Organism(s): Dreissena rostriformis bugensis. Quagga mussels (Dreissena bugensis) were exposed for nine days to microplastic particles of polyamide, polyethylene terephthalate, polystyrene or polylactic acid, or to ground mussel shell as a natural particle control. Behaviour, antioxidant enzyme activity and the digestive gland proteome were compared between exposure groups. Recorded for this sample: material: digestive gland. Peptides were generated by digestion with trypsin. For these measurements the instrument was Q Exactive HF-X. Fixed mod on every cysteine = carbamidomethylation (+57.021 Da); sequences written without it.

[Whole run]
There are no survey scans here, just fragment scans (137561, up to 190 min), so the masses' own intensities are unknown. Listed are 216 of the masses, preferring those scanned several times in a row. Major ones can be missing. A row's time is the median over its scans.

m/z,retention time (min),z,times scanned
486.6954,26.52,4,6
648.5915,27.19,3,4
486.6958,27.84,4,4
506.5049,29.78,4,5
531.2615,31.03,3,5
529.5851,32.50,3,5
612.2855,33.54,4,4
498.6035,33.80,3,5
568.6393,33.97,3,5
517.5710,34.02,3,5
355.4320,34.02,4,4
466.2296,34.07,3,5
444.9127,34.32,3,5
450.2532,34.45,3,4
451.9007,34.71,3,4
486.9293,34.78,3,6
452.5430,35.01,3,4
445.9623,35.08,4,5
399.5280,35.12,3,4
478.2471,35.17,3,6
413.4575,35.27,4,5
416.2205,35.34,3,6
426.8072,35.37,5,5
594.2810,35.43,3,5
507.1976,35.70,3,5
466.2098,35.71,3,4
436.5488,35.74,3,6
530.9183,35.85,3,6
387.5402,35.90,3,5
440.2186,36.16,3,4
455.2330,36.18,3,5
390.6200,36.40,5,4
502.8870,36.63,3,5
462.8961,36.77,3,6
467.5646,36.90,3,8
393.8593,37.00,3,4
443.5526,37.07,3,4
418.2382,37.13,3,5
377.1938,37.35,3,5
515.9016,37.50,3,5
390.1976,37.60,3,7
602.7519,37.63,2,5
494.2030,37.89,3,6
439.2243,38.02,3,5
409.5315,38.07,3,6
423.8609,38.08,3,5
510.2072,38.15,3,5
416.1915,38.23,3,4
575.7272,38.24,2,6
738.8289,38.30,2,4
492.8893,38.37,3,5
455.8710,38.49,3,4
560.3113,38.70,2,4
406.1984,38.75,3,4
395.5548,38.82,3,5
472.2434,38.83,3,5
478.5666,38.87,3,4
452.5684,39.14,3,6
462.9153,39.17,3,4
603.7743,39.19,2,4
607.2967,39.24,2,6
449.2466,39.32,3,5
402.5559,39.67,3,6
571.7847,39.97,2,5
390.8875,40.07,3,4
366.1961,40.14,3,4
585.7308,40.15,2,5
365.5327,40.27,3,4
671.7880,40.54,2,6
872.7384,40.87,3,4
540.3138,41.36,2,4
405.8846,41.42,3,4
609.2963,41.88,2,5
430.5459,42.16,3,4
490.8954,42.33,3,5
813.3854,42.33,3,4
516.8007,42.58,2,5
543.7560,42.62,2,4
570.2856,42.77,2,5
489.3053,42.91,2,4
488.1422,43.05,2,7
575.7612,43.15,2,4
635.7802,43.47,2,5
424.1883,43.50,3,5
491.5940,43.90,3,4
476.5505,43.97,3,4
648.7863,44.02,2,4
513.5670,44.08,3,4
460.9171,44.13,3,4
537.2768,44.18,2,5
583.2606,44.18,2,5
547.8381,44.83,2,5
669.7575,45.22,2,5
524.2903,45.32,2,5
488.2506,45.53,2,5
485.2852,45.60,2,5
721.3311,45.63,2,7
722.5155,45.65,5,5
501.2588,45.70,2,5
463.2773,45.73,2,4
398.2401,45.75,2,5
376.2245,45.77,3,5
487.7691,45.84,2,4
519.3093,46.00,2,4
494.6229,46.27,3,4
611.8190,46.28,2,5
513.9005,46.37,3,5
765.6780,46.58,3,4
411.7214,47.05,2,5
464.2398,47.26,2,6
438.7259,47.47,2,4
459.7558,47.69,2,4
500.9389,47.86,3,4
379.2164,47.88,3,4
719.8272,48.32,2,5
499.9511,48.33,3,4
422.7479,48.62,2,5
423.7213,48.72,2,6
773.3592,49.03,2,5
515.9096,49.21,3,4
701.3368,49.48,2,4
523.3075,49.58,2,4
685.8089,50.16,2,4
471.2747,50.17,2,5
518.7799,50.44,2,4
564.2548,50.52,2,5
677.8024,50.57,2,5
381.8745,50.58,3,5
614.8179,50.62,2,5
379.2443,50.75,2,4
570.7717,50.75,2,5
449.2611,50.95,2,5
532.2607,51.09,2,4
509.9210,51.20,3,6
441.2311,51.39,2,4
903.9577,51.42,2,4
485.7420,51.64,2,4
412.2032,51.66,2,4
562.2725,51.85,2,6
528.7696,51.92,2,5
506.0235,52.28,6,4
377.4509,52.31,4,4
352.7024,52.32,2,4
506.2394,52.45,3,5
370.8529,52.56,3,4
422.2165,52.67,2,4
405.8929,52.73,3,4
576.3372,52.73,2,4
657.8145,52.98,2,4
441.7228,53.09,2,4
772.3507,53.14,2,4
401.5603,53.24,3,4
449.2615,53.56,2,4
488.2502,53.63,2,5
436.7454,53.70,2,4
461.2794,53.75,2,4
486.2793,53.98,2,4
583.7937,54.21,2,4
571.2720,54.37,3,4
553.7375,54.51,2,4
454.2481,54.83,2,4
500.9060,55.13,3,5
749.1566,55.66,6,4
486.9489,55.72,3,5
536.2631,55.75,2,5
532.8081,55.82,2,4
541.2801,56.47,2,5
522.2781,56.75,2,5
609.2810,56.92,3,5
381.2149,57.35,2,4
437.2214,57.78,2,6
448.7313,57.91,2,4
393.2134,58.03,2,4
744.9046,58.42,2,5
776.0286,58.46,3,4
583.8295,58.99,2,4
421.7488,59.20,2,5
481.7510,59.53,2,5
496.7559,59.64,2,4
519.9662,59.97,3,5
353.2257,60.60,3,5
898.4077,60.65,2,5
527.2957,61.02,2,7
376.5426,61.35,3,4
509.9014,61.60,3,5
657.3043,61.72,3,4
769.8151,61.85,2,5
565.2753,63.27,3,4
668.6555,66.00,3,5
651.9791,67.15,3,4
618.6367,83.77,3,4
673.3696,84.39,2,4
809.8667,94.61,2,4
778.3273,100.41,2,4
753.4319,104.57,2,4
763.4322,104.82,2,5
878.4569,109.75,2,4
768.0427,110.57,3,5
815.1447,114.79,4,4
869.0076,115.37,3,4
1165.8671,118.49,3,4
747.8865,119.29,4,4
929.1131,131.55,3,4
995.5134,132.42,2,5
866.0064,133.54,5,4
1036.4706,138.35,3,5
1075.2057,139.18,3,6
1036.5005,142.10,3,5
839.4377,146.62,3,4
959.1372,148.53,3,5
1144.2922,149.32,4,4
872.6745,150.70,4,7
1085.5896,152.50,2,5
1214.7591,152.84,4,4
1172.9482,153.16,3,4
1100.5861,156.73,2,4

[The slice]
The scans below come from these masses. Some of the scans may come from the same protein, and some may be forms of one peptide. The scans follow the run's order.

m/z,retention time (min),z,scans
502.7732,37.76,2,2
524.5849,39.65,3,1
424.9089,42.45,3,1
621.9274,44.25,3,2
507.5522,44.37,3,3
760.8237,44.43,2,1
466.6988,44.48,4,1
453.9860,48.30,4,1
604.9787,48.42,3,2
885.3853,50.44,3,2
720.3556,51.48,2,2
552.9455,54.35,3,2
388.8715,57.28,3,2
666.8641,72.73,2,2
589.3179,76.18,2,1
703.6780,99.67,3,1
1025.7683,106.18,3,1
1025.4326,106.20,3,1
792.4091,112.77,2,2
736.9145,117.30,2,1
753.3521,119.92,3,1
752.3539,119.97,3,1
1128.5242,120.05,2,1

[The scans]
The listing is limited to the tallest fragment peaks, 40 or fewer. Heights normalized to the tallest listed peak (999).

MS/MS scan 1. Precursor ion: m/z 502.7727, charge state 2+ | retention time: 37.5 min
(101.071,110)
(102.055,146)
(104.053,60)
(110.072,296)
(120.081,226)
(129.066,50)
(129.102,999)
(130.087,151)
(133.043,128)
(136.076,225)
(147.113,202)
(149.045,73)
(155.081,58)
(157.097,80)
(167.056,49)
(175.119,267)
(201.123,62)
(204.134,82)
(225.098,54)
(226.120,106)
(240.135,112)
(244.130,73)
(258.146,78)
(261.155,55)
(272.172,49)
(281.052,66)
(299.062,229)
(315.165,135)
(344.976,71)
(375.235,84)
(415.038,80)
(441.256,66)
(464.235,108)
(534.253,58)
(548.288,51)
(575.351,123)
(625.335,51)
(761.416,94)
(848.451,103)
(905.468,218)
Explained peaks:
| m/z | ion |
|---|---|
| 102.055 | immonium E |
| 129.102 | a2 |
| 157.097 | b2 |
| 175.119 | y1 |
| 201.123 | internal TV |
| 226.120 | b3-H2O |
| 244.130 | b3 |
| 375.235 | y3 |
| 575.351 | y5 |
| 761.416 | y7 |
| 848.451 | y8 |
| 905.468 | y9 |
Proposed sequence: VGSGETVTVR
Estimated confidence: very strong, 99%
Other contenders: none
From: Golgi resident protein GCP60 (DPMN_088531, A0A9D4KU88, Dreissena polymorpha)

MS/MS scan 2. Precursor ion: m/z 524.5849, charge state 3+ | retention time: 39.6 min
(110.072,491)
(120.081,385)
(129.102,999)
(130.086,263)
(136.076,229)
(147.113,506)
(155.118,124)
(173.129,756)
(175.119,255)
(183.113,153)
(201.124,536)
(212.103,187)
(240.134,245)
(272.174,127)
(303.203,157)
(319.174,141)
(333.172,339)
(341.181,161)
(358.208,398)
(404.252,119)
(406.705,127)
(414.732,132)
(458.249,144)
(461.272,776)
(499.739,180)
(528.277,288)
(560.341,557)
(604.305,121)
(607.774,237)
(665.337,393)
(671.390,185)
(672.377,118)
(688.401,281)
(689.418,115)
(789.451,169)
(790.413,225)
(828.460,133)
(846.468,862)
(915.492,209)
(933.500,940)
Explained peaks:
| m/z | ion |
|---|---|
| 110.072 | immonium H |
| 120.081 | immonium F |
| 129.102 | y1-H2O |
| 130.086 | y1-NH3 |
| 147.113 | y1 |
| 333.172 | b5^2 |
| 341.181 | y3-NH3 |
| 358.208 | y3 |
| 406.705 | b6^2 |
| 499.739 | b8^2 |
| 528.277 | b4 |
| 607.774 | b10^2 |
| 665.337 | b5 |
Proposed sequence: RLEEHFADTDPNK
Estimated confidence: very strong, 99%
Other contenders: none
From: NADH dehydrogenase [ubiquinone] 1 beta subcomplex subunit 11, mitochondrial (DPMN_017305, A0A9D4S814, Dreissena polymorpha)

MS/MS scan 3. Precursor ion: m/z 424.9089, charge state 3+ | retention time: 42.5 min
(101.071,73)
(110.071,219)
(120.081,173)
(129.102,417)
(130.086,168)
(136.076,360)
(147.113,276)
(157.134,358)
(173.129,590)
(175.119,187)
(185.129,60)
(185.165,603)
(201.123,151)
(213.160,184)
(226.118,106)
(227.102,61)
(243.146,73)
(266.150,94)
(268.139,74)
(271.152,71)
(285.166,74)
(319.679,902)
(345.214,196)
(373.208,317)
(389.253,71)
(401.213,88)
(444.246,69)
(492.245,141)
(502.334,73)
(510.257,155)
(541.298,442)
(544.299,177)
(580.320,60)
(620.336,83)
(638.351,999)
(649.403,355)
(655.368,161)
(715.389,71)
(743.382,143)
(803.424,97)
Explained peaks:
| m/z | ion |
|---|---|
| 101.071 | immonium Q |
| 129.102 | y1-H2O |
| 130.086 | y1-NH3 |
| 136.076 | immonium Y |
| 147.113 | y1 |
| 157.134 | a2 |
| 185.129 | b2 |
| 345.214 | y3 |
| 544.299 | y9^2 |
| 803.424 | y7 |
Proposed sequence: ALQRPPTYPTK at M+1
Estimated confidence: moderate, 80%
Other contenders: another sequence or form (very weak, 20%)
From: Eukaryotic translation initiation factor 5 (DPMN_096265, A0A9D4L8E5, Dreissena polymorpha), if the peptide is right

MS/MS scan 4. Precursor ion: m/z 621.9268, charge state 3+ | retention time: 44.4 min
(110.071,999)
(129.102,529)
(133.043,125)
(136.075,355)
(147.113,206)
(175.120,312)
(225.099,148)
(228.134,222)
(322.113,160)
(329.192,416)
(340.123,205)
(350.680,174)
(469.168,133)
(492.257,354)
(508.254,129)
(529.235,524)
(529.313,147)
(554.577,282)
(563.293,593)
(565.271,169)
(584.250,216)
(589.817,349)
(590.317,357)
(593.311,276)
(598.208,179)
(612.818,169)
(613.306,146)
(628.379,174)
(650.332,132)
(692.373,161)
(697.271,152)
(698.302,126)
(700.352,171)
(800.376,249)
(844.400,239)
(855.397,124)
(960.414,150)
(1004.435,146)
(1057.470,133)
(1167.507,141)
Explained peaks:
| m/z | ion |
|---|---|
| 110.071 | immonium H |
| 133.043 | immonium C(cam) |
| 136.075 | immonium Y |
| 175.120 | y1 |
| 225.099 | internal SH |
| 322.113 | b3-H2O |
| 329.192 | y3 |
| 340.123 | b3 |
| 350.680 | y6^2 |
| 469.168 | b4 |
| 492.257 | y4 |
| 554.577 | y14^3 |
| 563.293 | y5 |
| 584.250 | y10^2 |
| 598.208 | b5 |
| 697.271 | b6 |
| 698.302 | y12^2 |
| 700.352 | y6 |
| 844.400 | y8 |
| 1004.435 | y9 |
| 1167.507 | y10 |
Proposed sequence: DSHEEVYCGSHAYPGR
Estimated confidence: very strong, 99%
Other contenders: none
From: Golgi resident protein GCP60 (DPMN_088531, A0A9D4KU88, Dreissena polymorpha)

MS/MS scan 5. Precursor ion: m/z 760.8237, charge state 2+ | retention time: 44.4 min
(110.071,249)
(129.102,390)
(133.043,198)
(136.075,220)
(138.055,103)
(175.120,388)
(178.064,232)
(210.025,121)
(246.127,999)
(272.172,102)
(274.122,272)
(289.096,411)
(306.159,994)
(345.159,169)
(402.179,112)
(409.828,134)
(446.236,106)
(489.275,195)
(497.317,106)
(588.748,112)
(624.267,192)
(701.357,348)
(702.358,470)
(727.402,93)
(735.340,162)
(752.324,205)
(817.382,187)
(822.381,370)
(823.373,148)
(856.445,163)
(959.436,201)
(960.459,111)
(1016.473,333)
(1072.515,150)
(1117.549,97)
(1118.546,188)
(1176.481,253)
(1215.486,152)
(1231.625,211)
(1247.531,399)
Explained peaks:
| m/z | ion |
|---|---|
| 110.071 | immonium H |
| 133.043 | a1 |
| 175.120 | y1 |
| 246.127 | a2 |
| 274.122 | b2 |
| 289.096 | internal ACG |
| 345.159 | b3 |
| 402.179 | internal IACG |
| 588.748 | y10^2 |
| 624.267 | y11^2 |
| 735.340 | y6 |
| 752.324 | prec-NH3^2 |
| 822.381 | y7 |
| 959.436 | y8 |
| 1016.473 | y9 |
| 1176.481 | y10 |
| 1247.531 | y11 |
Proposed sequence: CIACGHSANLDM(+15.99)R
Estimated confidence: very strong, 98%
Other contenders: none
From: Eukaryotic translation initiation factor 5 (DPMN_096265, A0A9D4L8E5, Dreissena polymorpha)

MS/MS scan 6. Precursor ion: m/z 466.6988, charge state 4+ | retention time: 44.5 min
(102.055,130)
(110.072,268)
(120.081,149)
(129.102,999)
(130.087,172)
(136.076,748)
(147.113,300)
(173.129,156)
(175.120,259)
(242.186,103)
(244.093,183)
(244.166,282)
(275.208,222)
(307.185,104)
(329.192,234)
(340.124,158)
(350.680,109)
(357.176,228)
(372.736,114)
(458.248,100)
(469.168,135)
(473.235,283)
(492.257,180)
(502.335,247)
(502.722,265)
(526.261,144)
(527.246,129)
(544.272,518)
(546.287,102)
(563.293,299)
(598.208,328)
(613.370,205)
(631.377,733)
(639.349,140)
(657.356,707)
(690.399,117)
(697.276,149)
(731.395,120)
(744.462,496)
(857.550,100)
The same neutral mass as scan 4, in a different charge state and at about the same time. Recurring here: that scan's b4, b5, b6, y1, y3, y4, y5 and y6^2.
Explained peaks:
| m/z | ion |
|---|---|
| 102.055 | immonium E |
| 110.072 | immonium H |
| 136.076 | immonium Y |
| 175.120 | y1 |
| 329.192 | y3 |
| 340.124 | b3 |
| 350.680 | y6^2 |
| 469.168 | b4 |
| 492.257 | y4 |
| 502.722 | y9^2 |
| 563.293 | y5 |
| 598.208 | b5 |
| 697.276 | b6 |
Proposed sequence: DSHEEVYCGSHAYPGR
Estimated confidence: very strong, 99%
Other contenders: none
From: Golgi resident protein GCP60 (DPMN_088531, A0A9D4KU88, Dreissena polymorpha)

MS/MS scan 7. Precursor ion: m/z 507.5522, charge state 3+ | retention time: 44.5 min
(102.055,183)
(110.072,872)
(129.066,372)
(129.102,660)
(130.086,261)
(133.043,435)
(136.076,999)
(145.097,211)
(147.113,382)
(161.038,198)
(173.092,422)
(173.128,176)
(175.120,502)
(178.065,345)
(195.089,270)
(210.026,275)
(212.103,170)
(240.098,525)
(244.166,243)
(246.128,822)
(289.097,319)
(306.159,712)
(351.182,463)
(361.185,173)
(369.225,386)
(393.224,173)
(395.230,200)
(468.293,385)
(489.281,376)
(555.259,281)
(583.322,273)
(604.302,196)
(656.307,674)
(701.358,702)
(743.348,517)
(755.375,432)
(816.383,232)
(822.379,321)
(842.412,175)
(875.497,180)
Explained peaks:
| m/z | ion |
|---|---|
| 110.072 | immonium H |
| 133.043 | a1 |
| 175.120 | y1 |
| 246.128 | a2 |
| 822.379 | y7 |
Proposed sequence: CIACGHSANLDM(+15.99)R
Estimated confidence: weak, 60%
Other contenders: another sequence or form (weak, 40%)
From: Eukaryotic translation initiation factor 5 (DPMN_096265, A0A9D4L8E5, Dreissena polymorpha), if the peptide is right
Another precursor seems to contribute: TAVCDVPPR, 2+, precursor 507.75. Ions: b2 173.092, y3 369.225, y4 468.293, y5 583.322, y6 743.348

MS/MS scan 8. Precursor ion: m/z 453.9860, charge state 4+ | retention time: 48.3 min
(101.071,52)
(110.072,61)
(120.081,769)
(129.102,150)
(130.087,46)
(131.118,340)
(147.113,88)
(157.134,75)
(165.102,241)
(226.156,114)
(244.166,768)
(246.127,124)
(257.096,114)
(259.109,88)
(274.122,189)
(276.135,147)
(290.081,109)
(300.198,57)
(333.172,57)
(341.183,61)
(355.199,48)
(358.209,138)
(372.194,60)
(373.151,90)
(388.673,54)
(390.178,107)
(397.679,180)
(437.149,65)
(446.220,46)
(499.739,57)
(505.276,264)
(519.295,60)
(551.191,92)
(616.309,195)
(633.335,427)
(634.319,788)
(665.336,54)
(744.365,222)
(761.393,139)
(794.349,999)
Relative to scan 2, this peptide measures about 241.18 Da heavier. Shared peaks include scan 2's b5, b5^2, b8^2 and y1.
Explained peaks:
| m/z | ion |
|---|---|
| 110.072 | immonium H |
| 120.081 | immonium F |
| 129.102 | y1-H2O |
| 130.087 | y1-NH3 |
| 147.113 | y1 |
| 300.198 | y5^2 |
| 333.172 | b5^2 |
| 499.739 | b8^2 |
| 634.319 | y11-H2O^2 |
| 665.336 | b5 |
Proposed sequence: RLEEHFADTDPNKLK
Estimated confidence: strong, 90%
Other contenders: none
From: NADH dehydrogenase [ubiquinone] 1 beta subcomplex subunit 11, mitochondrial (DPMN_017305, A0A9D4S814, Dreissena polymorpha)

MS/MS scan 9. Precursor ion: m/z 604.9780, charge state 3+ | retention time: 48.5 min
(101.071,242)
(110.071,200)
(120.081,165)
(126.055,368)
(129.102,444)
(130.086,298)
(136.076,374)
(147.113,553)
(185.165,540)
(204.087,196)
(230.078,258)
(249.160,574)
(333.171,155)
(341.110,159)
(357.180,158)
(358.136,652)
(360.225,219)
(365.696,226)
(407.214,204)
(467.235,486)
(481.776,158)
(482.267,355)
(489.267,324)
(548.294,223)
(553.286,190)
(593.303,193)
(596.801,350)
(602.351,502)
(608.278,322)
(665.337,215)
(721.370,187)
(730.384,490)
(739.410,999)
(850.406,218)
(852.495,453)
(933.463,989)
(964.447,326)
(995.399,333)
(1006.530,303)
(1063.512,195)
The same neutral mass as scan 8, at another charge and at about the same time. Shared peaks include that scan's b5, b5^2 and y1.
Explained peaks:
| m/z | ion |
|---|---|
| 110.071 | immonium H |
| 120.081 | immonium F |
| 129.102 | y1-H2O |
| 130.086 | y1-NH3 |
| 147.113 | y1 |
| 333.171 | b5^2 |
| 665.337 | b5 |
Proposed sequence: RLEEHFADTDPNKLK
Estimated confidence: weak, 60%
Other contenders: another sequence or form (weak, 40%)
From: NADH dehydrogenase [ubiquinone] 1 beta subcomplex subunit 11, mitochondrial (DPMN_017305, A0A9D4S814, Dreissena polymorpha), if the peptide is right
Another precursor seems to contribute: NDQLHLENVK, 2+, precursor 605.31. Ions: b2 230.078, b3 358.136, y3 360.225, y4 489.267, y5 602.351, b5 608.278, y6 739.410, b7 850.406, y7 852.495, b8 964.447, b9 1063.512

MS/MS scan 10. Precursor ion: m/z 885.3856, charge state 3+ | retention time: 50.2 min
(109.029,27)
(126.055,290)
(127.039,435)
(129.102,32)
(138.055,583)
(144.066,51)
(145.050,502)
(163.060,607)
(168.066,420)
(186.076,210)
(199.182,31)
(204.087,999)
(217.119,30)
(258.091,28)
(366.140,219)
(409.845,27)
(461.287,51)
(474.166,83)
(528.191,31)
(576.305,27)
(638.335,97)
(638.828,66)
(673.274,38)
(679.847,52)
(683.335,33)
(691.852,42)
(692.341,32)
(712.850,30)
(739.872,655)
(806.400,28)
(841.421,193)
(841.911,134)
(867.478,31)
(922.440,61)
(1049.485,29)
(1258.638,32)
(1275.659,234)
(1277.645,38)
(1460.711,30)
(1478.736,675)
Explained peaks: no ion series assigned
Proposed sequence: no confident match

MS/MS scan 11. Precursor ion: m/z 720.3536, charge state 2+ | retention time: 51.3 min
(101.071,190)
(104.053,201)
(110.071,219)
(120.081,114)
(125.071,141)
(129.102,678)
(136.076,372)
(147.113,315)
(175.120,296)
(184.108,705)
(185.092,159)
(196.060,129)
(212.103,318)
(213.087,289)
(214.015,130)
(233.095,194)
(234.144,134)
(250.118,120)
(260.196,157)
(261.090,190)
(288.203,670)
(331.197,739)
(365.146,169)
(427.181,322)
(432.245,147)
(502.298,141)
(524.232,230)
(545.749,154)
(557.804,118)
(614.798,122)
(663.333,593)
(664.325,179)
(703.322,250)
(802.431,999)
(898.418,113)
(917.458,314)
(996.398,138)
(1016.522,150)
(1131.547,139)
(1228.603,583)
Explained peaks:
| m/z | ion |
|---|---|
| 129.102 | y1-H2O |
| 147.113 | y1 |
| 184.108 | a2 |
| 185.092 | internal PS |
| 212.103 | b2 |
| 213.087 | internal PD |
| 234.144 | y2 |
| 331.197 | y3 |
| 427.181 | internal PDVD |
| 432.245 | y4 |
| 524.232 | internal PPDVD |
| 614.798 | y12^2 |
| 663.333 | y13^2 |
| 802.431 | y8 |
| 917.458 | y9 |
| 1016.522 | y10 |
| 1131.547 | y11 |
| 1228.603 | y12 |
Proposed sequence: NPPDVDPATTTPSK
Estimated confidence: very strong, 99%
Other contenders: none
From: Eukaryotic translation initiation factor 5 (DPMN_096265, A0A9D4L8E5, Dreissena polymorpha)

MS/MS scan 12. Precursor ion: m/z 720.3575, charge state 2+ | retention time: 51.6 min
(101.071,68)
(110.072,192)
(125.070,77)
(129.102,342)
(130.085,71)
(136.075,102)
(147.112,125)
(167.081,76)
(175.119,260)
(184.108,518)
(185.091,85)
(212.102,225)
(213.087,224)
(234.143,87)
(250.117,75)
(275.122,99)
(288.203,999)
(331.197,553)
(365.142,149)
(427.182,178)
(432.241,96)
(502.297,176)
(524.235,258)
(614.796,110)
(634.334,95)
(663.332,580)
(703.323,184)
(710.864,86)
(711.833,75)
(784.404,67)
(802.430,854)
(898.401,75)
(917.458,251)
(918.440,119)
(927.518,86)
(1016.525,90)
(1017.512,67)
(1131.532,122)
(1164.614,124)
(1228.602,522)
The same precursor as scan 11 and at about the same time. The peaks in common include that scan's y4, y8, y9, y10, y11, y12, y12^2 and y13^2.
Explained peaks:
| m/z | ion |
|---|---|
| 129.102 | y1-H2O |
| 130.085 | y1-NH3 |
| 147.112 | y1 |
| 167.081 | internal PS-H2O |
| 184.108 | a2 |
| 185.091 | internal PS |
| 212.102 | b2 |
| 213.087 | internal PD |
| 234.143 | y2 |
| 331.197 | y3 |
| 427.182 | internal PDVD |
| 432.241 | y4 |
| 524.235 | internal PPDVD |
| 614.796 | y12^2 |
| 634.334 | y6 |
| 663.332 | y13^2 |
| 711.833 | prec-NH3^2 |
| 802.430 | y8 |
| 917.458 | y9 |
| 1016.525 | y10 |
| 1131.532 | y11 |
| 1228.602 | y12 |
Proposed sequence: NPPDVDPATTTPSK
Estimated confidence: very strong, 99%
Other contenders: none
From: Eukaryotic translation initiation factor 5 (DPMN_096265, A0A9D4L8E5, Dreissena polymorpha)

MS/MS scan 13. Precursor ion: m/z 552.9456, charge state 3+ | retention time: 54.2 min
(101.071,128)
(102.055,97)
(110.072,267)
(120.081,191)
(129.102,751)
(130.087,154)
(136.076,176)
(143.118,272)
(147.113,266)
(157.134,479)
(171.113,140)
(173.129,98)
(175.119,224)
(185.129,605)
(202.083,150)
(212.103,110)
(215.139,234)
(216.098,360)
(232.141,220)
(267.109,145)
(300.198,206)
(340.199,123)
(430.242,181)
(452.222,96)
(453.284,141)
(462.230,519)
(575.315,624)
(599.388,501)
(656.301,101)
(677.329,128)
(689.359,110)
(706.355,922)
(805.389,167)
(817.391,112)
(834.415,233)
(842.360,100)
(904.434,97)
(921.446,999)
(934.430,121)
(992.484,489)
Explained peaks:
| m/z | ion |
|---|---|
| 102.055 | immonium E |
| 110.072 | immonium H |
| 120.081 | immonium F |
| 129.102 | y1-H2O |
| 130.087 | y1-NH3 |
| 147.113 | y1 |
| 215.139 | a2 |
| 300.198 | y5^2 |
| 599.388 | y5 |
| 656.301 | b5 |
| 842.360 | b7 |
Proposed sequence: LEEHFADTDPNKLK
Estimated confidence: strong, 90%
Other contenders: none
From: NADH dehydrogenase [ubiquinone] 1 beta subcomplex subunit 11, mitochondrial (DPMN_017305, A0A9D4S814, Dreissena polymorpha)
Another precursor seems to contribute: IASQMITEGR, 2+, precursor 553.29. Ions: y1 175.119, b2 185.129, y2 232.141, y4 462.230, y5 575.315, y6 706.355, y7 834.415, y8 921.446, y9 992.484

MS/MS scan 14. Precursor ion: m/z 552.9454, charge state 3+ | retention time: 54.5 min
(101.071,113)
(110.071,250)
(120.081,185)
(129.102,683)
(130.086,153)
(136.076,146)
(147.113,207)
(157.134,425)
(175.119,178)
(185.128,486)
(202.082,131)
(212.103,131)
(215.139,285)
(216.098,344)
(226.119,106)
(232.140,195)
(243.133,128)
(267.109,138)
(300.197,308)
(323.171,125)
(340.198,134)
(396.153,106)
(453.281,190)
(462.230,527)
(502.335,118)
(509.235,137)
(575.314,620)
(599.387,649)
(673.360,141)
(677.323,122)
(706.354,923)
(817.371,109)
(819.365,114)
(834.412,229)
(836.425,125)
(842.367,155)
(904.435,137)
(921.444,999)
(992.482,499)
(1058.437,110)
The same precursor as scan 13 and at about the same time. Shared peaks include scan 13's b7, y1, y5 and y5^2.
Explained peaks:
| m/z | ion |
|---|---|
| 110.071 | immonium H |
| 120.081 | immonium F |
| 129.102 | y1-H2O |
| 130.086 | y1-NH3 |
| 147.113 | y1 |
| 215.139 | a2 |
| 243.133 | b2 |
| 300.197 | y5^2 |
| 340.198 | internal PNK |
| 396.153 | internal EEH |
| 453.281 | internal PNKL |
| 502.335 | y4 |
| 509.235 | b4 |
| 599.387 | y5 |
| 842.367 | b7 |
| 1058.437 | b9 |
Proposed sequence: LEEHFADTDPNKLK
Estimated confidence: strong, 90%
Other contenders: none
From: NADH dehydrogenase [ubiquinone] 1 beta subcomplex subunit 11, mitochondrial (DPMN_017305, A0A9D4S814, Dreissena polymorpha)
Another precursor seems to contribute: IASQMITEGR, 2+, precursor 553.29. Ions: y1 175.119, b2 185.128, y2 232.140, y4 462.230, y5 575.314, y6 706.354, y7 834.412, y8 921.444, y9 992.482

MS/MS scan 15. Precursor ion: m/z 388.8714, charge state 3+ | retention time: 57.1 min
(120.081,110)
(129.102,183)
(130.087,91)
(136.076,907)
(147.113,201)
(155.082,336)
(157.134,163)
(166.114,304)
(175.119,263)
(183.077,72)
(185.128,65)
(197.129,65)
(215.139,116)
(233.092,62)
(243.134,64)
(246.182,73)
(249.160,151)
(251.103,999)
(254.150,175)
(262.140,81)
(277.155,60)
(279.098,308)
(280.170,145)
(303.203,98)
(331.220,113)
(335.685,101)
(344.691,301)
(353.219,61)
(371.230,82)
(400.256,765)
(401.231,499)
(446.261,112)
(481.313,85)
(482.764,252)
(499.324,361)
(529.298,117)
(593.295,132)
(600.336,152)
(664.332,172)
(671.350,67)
Explained peaks:
| m/z | ion |
|---|---|
| 136.076 | immonium Y |
| 166.114 | y2^2 |
| 175.119 | y1 |
| 183.077 | b2-H2O |
| 280.170 | y4^2 |
| 331.220 | y2 |
| 335.685 | y5-H2O^2 |
| 344.691 | y5^2 |
| 401.231 | y6^2 |
| 482.764 | y7^2 |
| 671.350 | y5-NH3 |
Proposed sequence: EAYLEIDRR
Estimated confidence: very strong, 99%
Other contenders: none
From: NADH dehydrogenase [ubiquinone] 1 beta subcomplex subunit 11, mitochondrial (DPMN_017305, A0A9D4S814, Dreissena polymorpha)

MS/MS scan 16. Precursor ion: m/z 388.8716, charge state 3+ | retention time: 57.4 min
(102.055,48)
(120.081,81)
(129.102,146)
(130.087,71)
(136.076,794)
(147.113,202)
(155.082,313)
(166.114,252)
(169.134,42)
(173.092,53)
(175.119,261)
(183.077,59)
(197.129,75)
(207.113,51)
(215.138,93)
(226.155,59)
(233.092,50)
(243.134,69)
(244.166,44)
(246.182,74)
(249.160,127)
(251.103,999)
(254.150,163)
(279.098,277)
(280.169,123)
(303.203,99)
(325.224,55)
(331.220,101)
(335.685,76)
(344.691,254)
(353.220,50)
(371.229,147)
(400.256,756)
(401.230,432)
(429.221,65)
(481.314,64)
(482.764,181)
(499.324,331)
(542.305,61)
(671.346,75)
The same precursor as scan 15 and at about the same time. Shared peaks include that scan's y1, y2, y2^2, y4^2, y5^2, y6^2 and y7^2.
Explained peaks:
| m/z | ion |
|---|---|
| 102.055 | a1 |
| 136.076 | immonium Y |
| 166.114 | y2^2 |
| 173.092 | a2 |
| 175.119 | y1 |
| 183.077 | b2-H2O |
| 280.169 | y4^2 |
| 331.220 | y2 |
| 335.685 | y5-H2O^2 |
| 344.691 | y5^2 |
| 401.230 | y6^2 |
| 429.221 | y3-NH3 |
| 482.764 | y7^2 |
| 542.305 | y4-NH3 |
| 671.346 | y5-NH3 |
Proposed sequence: EAYLEIDRR
Estimated confidence: very strong, 99%
Other contenders: none
From: NADH dehydrogenase [ubiquinone] 1 beta subcomplex subunit 11, mitochondrial (DPMN_017305, A0A9D4S814, Dreissena polymorpha)

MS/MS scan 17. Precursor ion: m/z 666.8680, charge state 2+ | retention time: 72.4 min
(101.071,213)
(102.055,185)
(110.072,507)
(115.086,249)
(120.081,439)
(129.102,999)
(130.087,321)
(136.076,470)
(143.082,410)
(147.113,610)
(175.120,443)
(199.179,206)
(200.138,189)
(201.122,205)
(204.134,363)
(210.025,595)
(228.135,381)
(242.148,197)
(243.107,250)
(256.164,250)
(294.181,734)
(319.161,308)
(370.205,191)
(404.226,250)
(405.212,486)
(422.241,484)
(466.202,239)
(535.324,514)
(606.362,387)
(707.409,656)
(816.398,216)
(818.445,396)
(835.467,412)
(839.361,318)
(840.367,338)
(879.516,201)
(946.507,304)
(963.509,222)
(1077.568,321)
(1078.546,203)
Explained peaks:
| m/z | ion |
|---|---|
| 101.071 | immonium Q |
| 115.086 | a2 |
| 120.081 | immonium F |
| 129.102 | y1-H2O |
| 130.087 | y1-NH3 |
| 143.082 | b2 |
| 147.113 | y1 |
| 200.138 | internal LN-CO |
| 228.135 | internal LN |
| 242.148 | internal IQ |
| 243.107 | internal NQ |
| 256.164 | b3 |
| 294.181 | y2 |
| 370.205 | b4 |
| 405.212 | y3-NH3 |
| 422.241 | y3 |
| 535.324 | y4 |
| 606.362 | y5 |
| 707.409 | y6 |
| 818.445 | y7-NH3 |
| 835.467 | y7 |
| 946.507 | y8-NH3 |
| 1077.568 | y9 |
Proposed sequence: AALNQQTAIQFK
Estimated confidence: very strong, 99%
Other contenders: none
From: Golgi resident protein GCP60 (DPMN_088531, A0A9D4KU88, Dreissena polymorpha)

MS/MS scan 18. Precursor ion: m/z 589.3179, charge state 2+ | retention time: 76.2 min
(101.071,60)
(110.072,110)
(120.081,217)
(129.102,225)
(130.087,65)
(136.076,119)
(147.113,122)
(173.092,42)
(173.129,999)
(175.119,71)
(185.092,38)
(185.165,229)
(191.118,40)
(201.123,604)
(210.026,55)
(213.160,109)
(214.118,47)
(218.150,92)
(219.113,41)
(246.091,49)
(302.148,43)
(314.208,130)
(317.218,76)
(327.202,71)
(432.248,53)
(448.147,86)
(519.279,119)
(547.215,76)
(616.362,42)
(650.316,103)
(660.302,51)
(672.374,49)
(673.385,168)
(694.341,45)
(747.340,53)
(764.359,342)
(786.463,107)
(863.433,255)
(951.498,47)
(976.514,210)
Explained peaks:
| m/z | ion |
|---|---|
| 129.102 | y1-H2O |
| 130.087 | y1-NH3 |
| 147.113 | y1 |
| 173.129 | a2 |
| 185.165 | internal VI-CO |
| 201.123 | b2 |
| 213.160 | internal VI |
| 214.118 | internal VN |
| 218.150 | y2 |
| 246.091 | internal NM |
| 314.208 | b3 |
| 317.218 | y3 |
| 327.202 | internal IVN |
| 432.248 | y4 |
| 448.147 | internal NMSD |
| 519.279 | y5 |
| 650.316 | y6 |
| 747.340 | y7-NH3 |
| 764.359 | y7 |
| 863.433 | y8 |
| 976.514 | y9 |
Proposed sequence: TVIVNMSDVAK at M+1
Estimated confidence: very strong, 99%
Other contenders: none
From: Eukaryotic translation initiation factor 5 (DPMN_096265, A0A9D4L8E5, Dreissena polymorpha)

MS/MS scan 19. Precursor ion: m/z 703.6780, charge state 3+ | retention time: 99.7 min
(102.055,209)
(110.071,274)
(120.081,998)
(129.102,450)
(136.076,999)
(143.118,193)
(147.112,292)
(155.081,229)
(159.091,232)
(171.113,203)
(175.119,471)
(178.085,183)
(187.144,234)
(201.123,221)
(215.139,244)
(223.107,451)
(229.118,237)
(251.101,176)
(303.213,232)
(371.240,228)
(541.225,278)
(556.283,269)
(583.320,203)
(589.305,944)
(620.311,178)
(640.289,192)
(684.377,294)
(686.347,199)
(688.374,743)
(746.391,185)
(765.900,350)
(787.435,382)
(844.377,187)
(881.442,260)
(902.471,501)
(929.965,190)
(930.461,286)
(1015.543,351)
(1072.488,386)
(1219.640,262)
Explained peaks:
| m/z | ion |
|---|---|
| 120.081 | immonium F |
| 129.102 | y1-H2O |
| 136.076 | immonium Y |
| 147.112 | y1 |
| 155.081 | internal PG |
| 201.123 | internal LD-CO |
| 223.107 | a2 |
| 229.118 | internal LD |
| 251.101 | b2 |
| 303.213 | y2 |
| 541.225 | internal PGSSPD |
| 589.305 | y5 |
| 620.311 | y18^3 |
| 688.374 | y6 |
| 765.900 | y14^2 |
| 787.435 | y7 |
| 881.442 | y17^2 |
| 902.471 | y8 |
| 929.965 | y18^2 |
| 930.461 | y18^2 iso1 |
| 1015.543 | y9 |
| 1219.640 | y11 |
Proposed sequence: YSPGSSPDVGFLDVVGNDRK
Estimated confidence: very strong, 99%
Other contenders: none
From: Golgi resident protein GCP60 (DPMN_088531, A0A9D4KU88, Dreissena polymorpha)

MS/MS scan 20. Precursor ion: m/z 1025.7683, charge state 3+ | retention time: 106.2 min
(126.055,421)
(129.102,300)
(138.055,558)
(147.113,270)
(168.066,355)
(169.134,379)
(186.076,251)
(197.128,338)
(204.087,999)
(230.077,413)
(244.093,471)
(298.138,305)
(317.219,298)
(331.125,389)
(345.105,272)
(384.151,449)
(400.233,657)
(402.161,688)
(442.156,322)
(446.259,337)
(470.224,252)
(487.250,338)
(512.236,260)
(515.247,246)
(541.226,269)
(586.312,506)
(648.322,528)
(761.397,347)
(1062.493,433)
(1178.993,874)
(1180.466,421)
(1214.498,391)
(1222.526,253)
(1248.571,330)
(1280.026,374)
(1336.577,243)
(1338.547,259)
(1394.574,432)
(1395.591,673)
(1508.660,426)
Explained peaks:
| m/z | ion |
|---|---|
| 129.102 | y1-H2O |
| 147.113 | y1 |
| 244.093 | internal GGE |
| 317.219 | y3 |
| 331.125 | internal SGGE |
| 384.151 | b5-H2O |
| 402.161 | b5 |
| 446.259 | y4 |
| 487.250 | a6 |
| 515.247 | b6 |
| 648.322 | y6 |
| 1178.993 | y21^2 |
| 1214.498 | y22^2 |
| 1280.026 | y23^2 |
| 1336.577 | y24^2 |
Proposed sequence: ASGGEIMAP(+15.99)EAVYDSDDDWGEDVSDEAVK at M+2
Estimated confidence: weak, 50%
Other contenders: ASGGEIMAPEAVYDSDDDW(+15.99)GEDVSDEAVK at M+2 (very weak, 30%); ASGGEIM(+15.99)APEAVYDSDDDWGEDVSDEAVK at M+2 (very weak, 5%)
The site of the modification is ambiguous.
From: Eukaryotic translation initiation factor 5 (DPMN_096265, A0A9D4L8E5, Dreissena polymorpha)

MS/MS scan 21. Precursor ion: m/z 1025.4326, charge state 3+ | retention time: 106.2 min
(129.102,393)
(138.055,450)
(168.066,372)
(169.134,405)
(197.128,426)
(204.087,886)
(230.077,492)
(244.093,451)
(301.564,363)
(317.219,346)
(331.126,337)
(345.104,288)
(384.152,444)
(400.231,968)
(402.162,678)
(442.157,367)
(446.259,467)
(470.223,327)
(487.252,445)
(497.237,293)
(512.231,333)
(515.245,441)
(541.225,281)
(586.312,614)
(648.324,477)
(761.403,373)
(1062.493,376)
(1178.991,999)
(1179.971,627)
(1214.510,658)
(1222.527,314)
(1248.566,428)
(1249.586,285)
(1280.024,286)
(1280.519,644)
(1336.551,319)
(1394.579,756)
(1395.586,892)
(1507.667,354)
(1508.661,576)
Explained peaks:
| m/z | ion |
|---|---|
| 129.102 | y1-H2O |
| 244.093 | internal GGE |
| 317.219 | y3 |
| 331.126 | internal SGGE |
| 384.152 | b5-H2O |
| 402.162 | b5 |
| 446.259 | y4 |
| 487.252 | a6 |
| 497.237 | b6-H2O |
| 515.245 | b6 |
| 648.324 | y6 |
| 1178.991 | y21^2 |
| 1214.510 | y22^2 |
| 1280.024 | y23^2 |
| 1280.519 | y23^2 iso1 |
| 1336.551 | y24^2 |
Proposed sequence: ASGGEIMAP(+15.99)EAVYDSDDDWGEDVSDEAVK at M+1
Estimated confidence: weak, 50%
Other contenders: ASGGEIMAPEAVYDSDDDW(+15.99)GEDVSDEAVK at M+1 (very weak, 35%); another sequence or form (very weak, 15%)
The site of the modification is ambiguous.
From: Eukaryotic translation initiation factor 5 (DPMN_096265, A0A9D4L8E5, Dreissena polymorpha)

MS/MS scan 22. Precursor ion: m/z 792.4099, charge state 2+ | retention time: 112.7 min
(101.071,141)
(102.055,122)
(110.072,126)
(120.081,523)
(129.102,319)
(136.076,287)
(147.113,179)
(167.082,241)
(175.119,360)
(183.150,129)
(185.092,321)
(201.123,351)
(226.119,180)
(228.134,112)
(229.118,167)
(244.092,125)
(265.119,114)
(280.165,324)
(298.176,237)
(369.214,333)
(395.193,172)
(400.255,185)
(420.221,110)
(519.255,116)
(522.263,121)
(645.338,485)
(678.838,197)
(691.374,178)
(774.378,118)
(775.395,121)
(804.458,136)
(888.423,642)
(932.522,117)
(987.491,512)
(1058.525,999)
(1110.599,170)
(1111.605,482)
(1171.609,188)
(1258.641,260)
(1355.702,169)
Explained peaks:
| m/z | ion |
|---|---|
| 102.055 | immonium E |
| 167.082 | internal PS-H2O |
| 175.119 | y1 |
| 185.092 | internal PS |
| 201.123 | a2 |
| 229.118 | b2 |
| 244.092 | internal NE |
| 298.176 | a3 |
| 369.214 | internal PSIA |
| 395.193 | b4-H2O |
| 645.338 | y5 |
| 774.378 | y6 |
| 888.423 | y7 |
| 987.491 | y8 |
| 1058.525 | y9 |
| 1171.609 | y10 |
| 1258.641 | y11 |
| 1355.702 | y12 |
Proposed sequence: DLPSIAVNEPMIER
Estimated confidence: very strong, 99%
Other contenders: none
From: NADH dehydrogenase [ubiquinone] 1 beta subcomplex subunit 11, mitochondrial (DPMN_017305, A0A9D4S814, Dreissena polymorpha)

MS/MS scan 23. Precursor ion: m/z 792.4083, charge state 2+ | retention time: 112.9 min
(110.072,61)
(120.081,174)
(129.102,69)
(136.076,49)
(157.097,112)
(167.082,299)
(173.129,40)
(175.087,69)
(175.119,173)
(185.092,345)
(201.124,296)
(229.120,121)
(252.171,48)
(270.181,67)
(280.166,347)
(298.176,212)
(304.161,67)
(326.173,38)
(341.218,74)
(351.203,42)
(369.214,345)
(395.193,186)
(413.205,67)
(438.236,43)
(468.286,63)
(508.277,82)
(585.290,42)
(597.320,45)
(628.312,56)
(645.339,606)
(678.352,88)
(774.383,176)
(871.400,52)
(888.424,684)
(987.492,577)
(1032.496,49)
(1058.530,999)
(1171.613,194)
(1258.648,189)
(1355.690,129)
Same precursor as scan 22 and at about the same time. Recurring here: that scan's y5, y6, y7, y8, y9, y10, y11 and y12.
Explained peaks:
| m/z | ion |
|---|---|
| 157.097 | internal PS-CO |
| 167.082 | internal PS-H2O |
| 175.119 | y1 |
| 185.092 | internal PS |
| 201.124 | a2 |
| 229.120 | b2 |
| 298.176 | a3 |
| 304.161 | y2 |
| 326.173 | b3 |
| 369.214 | internal PSIA |
| 395.193 | b4-H2O |
| 413.205 | b4 |
| 508.277 | b5-H2O |
| 597.320 | b6 |
| 628.312 | y5-NH3 |
| 645.339 | y5 |
| 678.352 | y12^2 |
| 774.383 | y6 |
| 871.400 | y7-NH3 |
| 888.424 | y7 |
| 987.492 | y8 |
| 1058.530 | y9 |
| 1171.613 | y10 |
| 1258.648 | y11 |
| 1355.690 | y12 |
Proposed sequence: DLPSIAVNEPMIER
Estimated confidence: very strong, 99%
Other contenders: none
From: NADH dehydrogenase [ubiquinone] 1 beta subcomplex subunit 11, mitochondrial (DPMN_017305, A0A9D4S814, Dreissena polymorpha)

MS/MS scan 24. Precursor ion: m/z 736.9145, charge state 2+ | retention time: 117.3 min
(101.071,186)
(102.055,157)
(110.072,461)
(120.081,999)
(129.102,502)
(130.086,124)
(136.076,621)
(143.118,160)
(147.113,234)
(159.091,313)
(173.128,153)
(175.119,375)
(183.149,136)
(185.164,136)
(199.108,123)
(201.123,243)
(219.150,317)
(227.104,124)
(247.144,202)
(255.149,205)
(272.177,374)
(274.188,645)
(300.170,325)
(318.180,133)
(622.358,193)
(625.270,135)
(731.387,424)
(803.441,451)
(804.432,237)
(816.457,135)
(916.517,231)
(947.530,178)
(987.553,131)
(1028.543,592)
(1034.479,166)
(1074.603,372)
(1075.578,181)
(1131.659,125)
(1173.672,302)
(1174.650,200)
Explained peaks:
| m/z | ion |
|---|---|
| 159.091 | immonium W |
| 175.119 | y1 |
| 272.177 | a2 |
| 300.170 | b2 |
| 803.441 | y8 |
| 916.517 | y9 |
| 987.553 | y10 |
| 1074.603 | y11 |
| 1173.672 | y12 |
Proposed sequence: WLVSAIGISNTVGR
Estimated confidence: strong, 90%
Other contenders: none
From: Major facilitator superfamily (MFS) profile domain-containing protein (DPMN_135798, A0A9D4FYT4, Dreissena polymorpha)

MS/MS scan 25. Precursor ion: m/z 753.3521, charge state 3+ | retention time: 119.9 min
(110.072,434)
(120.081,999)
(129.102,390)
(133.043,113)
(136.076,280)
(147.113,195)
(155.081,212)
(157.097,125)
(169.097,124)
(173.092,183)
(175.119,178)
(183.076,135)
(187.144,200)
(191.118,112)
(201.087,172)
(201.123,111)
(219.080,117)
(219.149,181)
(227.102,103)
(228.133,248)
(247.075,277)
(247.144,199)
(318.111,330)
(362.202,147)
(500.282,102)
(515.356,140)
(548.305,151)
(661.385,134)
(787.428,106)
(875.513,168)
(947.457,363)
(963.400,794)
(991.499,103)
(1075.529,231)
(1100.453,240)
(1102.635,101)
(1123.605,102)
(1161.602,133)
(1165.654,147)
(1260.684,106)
Explained peaks:
| m/z | ion |
|---|---|
| 120.081 | immonium F |
| 129.102 | y1-H2O |
| 133.043 | immonium C(cam) |
| 147.113 | y1 |
| 173.092 | y3-NH3^2 |
| 219.149 | a2 |
| 247.144 | b2 |
| 362.202 | y3 |
| 548.305 | y5 |
| 661.385 | y6 |
| 875.513 | y8 |
Proposed sequence: FVLCAECCN(+0.98)PETILSVSQK at M+2
Estimated confidence: moderate, 80%
Other contenders: FVLCAECCNPETILSVSQK at M+3 (very weak, 10%)
A deamidated peptide is hard to tell from a heavier isotope of the unmodified one.
From: Eukaryotic translation initiation factor 5 (DPMN_096265, A0A9D4L8E5, Dreissena polymorpha)

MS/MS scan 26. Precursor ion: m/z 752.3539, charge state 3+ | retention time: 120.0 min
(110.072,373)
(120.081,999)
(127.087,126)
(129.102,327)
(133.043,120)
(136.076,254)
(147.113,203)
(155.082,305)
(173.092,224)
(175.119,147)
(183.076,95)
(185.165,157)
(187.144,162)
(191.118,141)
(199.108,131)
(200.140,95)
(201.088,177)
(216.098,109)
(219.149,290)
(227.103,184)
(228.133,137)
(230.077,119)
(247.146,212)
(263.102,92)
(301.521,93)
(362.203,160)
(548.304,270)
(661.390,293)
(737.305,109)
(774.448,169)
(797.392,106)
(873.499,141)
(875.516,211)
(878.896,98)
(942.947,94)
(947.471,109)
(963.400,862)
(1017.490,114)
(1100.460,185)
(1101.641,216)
Explained peaks:
| m/z | ion |
|---|---|
| 120.081 | immonium F |
| 129.102 | y1-H2O |
| 133.043 | immonium C(cam) |
| 147.113 | y1 |
| 173.092 | y3-NH3^2 |
| 219.149 | a2 |
| 247.146 | b2 |
| 362.203 | y3 |
| 548.304 | y5 |
| 661.390 | y6 |
| 875.516 | y8 |
Proposed sequence: FVLCAECCNPETILSVSQK
Estimated confidence: strong, 90%
Other contenders: none
From: Eukaryotic translation initiation factor 5 (DPMN_096265, A0A9D4L8E5, Dreissena polymorpha)

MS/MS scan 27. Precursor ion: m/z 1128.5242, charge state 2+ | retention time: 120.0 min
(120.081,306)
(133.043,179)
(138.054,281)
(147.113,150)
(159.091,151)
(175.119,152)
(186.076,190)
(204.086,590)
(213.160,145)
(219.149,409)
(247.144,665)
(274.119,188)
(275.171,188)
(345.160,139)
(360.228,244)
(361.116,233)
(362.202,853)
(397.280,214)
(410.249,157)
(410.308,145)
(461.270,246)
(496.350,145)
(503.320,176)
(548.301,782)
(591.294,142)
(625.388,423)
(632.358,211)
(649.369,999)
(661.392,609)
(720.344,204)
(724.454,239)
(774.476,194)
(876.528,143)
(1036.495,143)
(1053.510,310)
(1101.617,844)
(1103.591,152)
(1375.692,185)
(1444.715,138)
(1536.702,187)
Against scan 26, the neutral mass is about 0.99 Da heavier. Shared peaks include that scan's b2, y1, y3, y5 and y6.
Explained peaks:
| m/z | ion |
|---|---|
| 120.081 | immonium F |
| 133.043 | immonium C(cam) |
| 147.113 | y1 |
| 213.160 | internal VL |
| 219.149 | a2 |
| 247.144 | b2 |
| 275.171 | y2 |
| 345.160 | internal LCA |
| 360.228 | b3 |
| 361.116 | internal CAE |
| 362.202 | y3 |
| 461.270 | y4 |
| 548.301 | y5 |
| 591.294 | b5 |
| 661.392 | y6 |
| 720.344 | b6 |
| 774.476 | y7 |
| 1101.617 | y10 |
| 1536.702 | y13 |
Proposed sequence: FVLCAECCN(+0.98)PETILSVSQK
Estimated confidence: weak, 60%
Other contenders: FVLCAECCNPETILSVSQK at M+1 (very weak, 30%)
A deamidated peptide is hard to tell from a heavier isotope of the unmodified one.
From: Eukaryotic translation initiation factor 5 (DPMN_096265, A0A9D4L8E5, Dreissena polymorpha)

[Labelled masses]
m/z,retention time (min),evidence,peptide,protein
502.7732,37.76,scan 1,VGSGETVTVR,Golgi resident protein GCP60 (A0A9D4KU88)
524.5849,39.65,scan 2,RLEEHFADTDPNK,"NADH dehydrogenase [ubiquinone] 1 beta subcomplex subunit 11, mitochondrial (A0A9D4S814)"
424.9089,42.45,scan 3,ALQRPPTYPTK at M+1 (uncertain),"Eukaryotic translation initiation factor 5 (A0A9D4L8E5), if the peptide is right"
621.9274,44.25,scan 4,DSHEEVYCGSHAYPGR,Golgi resident protein GCP60 (A0A9D4KU88)
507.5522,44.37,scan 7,CIACGHSANLDM(+15.99)R (uncertain),"Eukaryotic translation initiation factor 5 (A0A9D4L8E5), if the peptide is right"
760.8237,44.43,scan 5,CIACGHSANLDM(+15.99)R,Eukaryotic translation initiation factor 5 (A0A9D4L8E5)
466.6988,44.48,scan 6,DSHEEVYCGSHAYPGR,Golgi resident protein GCP60 (A0A9D4KU88)
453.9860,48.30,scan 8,RLEEHFADTDPNKLK,"NADH dehydrogenase [ubiquinone] 1 beta subcomplex subunit 11, mitochondrial (A0A9D4S814)"
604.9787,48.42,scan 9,RLEEHFADTDPNKLK (uncertain),"NADH dehydrogenase [ubiquinone] 1 beta subcomplex subunit 11, mitochondrial (A0A9D4S814), if the peptide is right"
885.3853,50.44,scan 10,unassigned,-
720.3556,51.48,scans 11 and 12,NPPDVDPATTTPSK,Eukaryotic translation initiation factor 5 (A0A9D4L8E5)
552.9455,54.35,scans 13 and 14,LEEHFADTDPNKLK,"NADH dehydrogenase [ubiquinone] 1 beta subcomplex subunit 11, mitochondrial (A0A9D4S814)"
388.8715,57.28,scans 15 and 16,EAYLEIDRR,"NADH dehydrogenase [ubiquinone] 1 beta subcomplex subunit 11, mitochondrial (A0A9D4S814)"
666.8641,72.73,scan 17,AALNQQTAIQFK,Golgi resident protein GCP60 (A0A9D4KU88)
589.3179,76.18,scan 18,TVIVNMSDVAK at M+1,Eukaryotic translation initiation factor 5 (A0A9D4L8E5)
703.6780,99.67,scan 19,YSPGSSPDVGFLDVVGNDRK,Golgi resident protein GCP60 (A0A9D4KU88)
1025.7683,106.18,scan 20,ASGGEIMAP(+15.99)EAVYDSDDDWGEDVSDEAVK at M+2 (site uncertain),Eukaryotic translation initiation factor 5 (A0A9D4L8E5)
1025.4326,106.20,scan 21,ASGGEIMAP(+15.99)EAVYDSDDDWGEDVSDEAVK at M+1 (site uncertain),Eukaryotic translation initiation factor 5 (A0A9D4L8E5)
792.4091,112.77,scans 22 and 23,DLPSIAVNEPMIER,"NADH dehydrogenase [ubiquinone] 1 beta subcomplex subunit 11, mitochondrial (A0A9D4S814)"
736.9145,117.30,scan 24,WLVSAIGISNTVGR,Major facilitator superfamily (MFS) profile domain-containing protein (A0A9D4FYT4)
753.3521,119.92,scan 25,FVLCAECCN(+0.98)PETILSVSQK at M+2 (uncertain),Eukaryotic translation initiation factor 5 (A0A9D4L8E5)
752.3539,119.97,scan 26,FVLCAECCNPETILSVSQK,Eukaryotic translation initiation factor 5 (A0A9D4L8E5)
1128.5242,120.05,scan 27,FVLCAECCN(+0.98)PETILSVSQK (uncertain),Eukaryotic translation initiation factor 5 (A0A9D4L8E5)

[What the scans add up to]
- Scans 1, 4, 6, 17 and 19: 4 peptides of Golgi resident protein GCP60 (DPMN_088531, A0A9D4KU88, Dreissena polymorpha). These scans cover residues 79-98, 188-199, 352-361 and 443-458 of its 485 residues.
- Scans 2, 8, 13, 14, 15, 16, 22 and 23: 5 peptides of NADH dehydrogenase [ubiquinone] 1 beta subcomplex subunit 11, mitochondrial (DPMN_017305, A0A9D4S814, Dreissena polymorpha). These scans cover residues 39-52, 58-72 and 125-133 of its 166 residues. Scan 9 may belong here too.
- Scans 5, 11, 12, 18, 20, 21, 25, 26 and 27: 5 peptides of Eukaryotic translation initiation factor 5 (DPMN_096265, A0A9D4L8E5, Dreissena polymorpha). These scans cover residues 35-45, 97-115, 123-135, 145-158 and 201-229 of its 464 residues. Scans 3 and 7 may belong here too.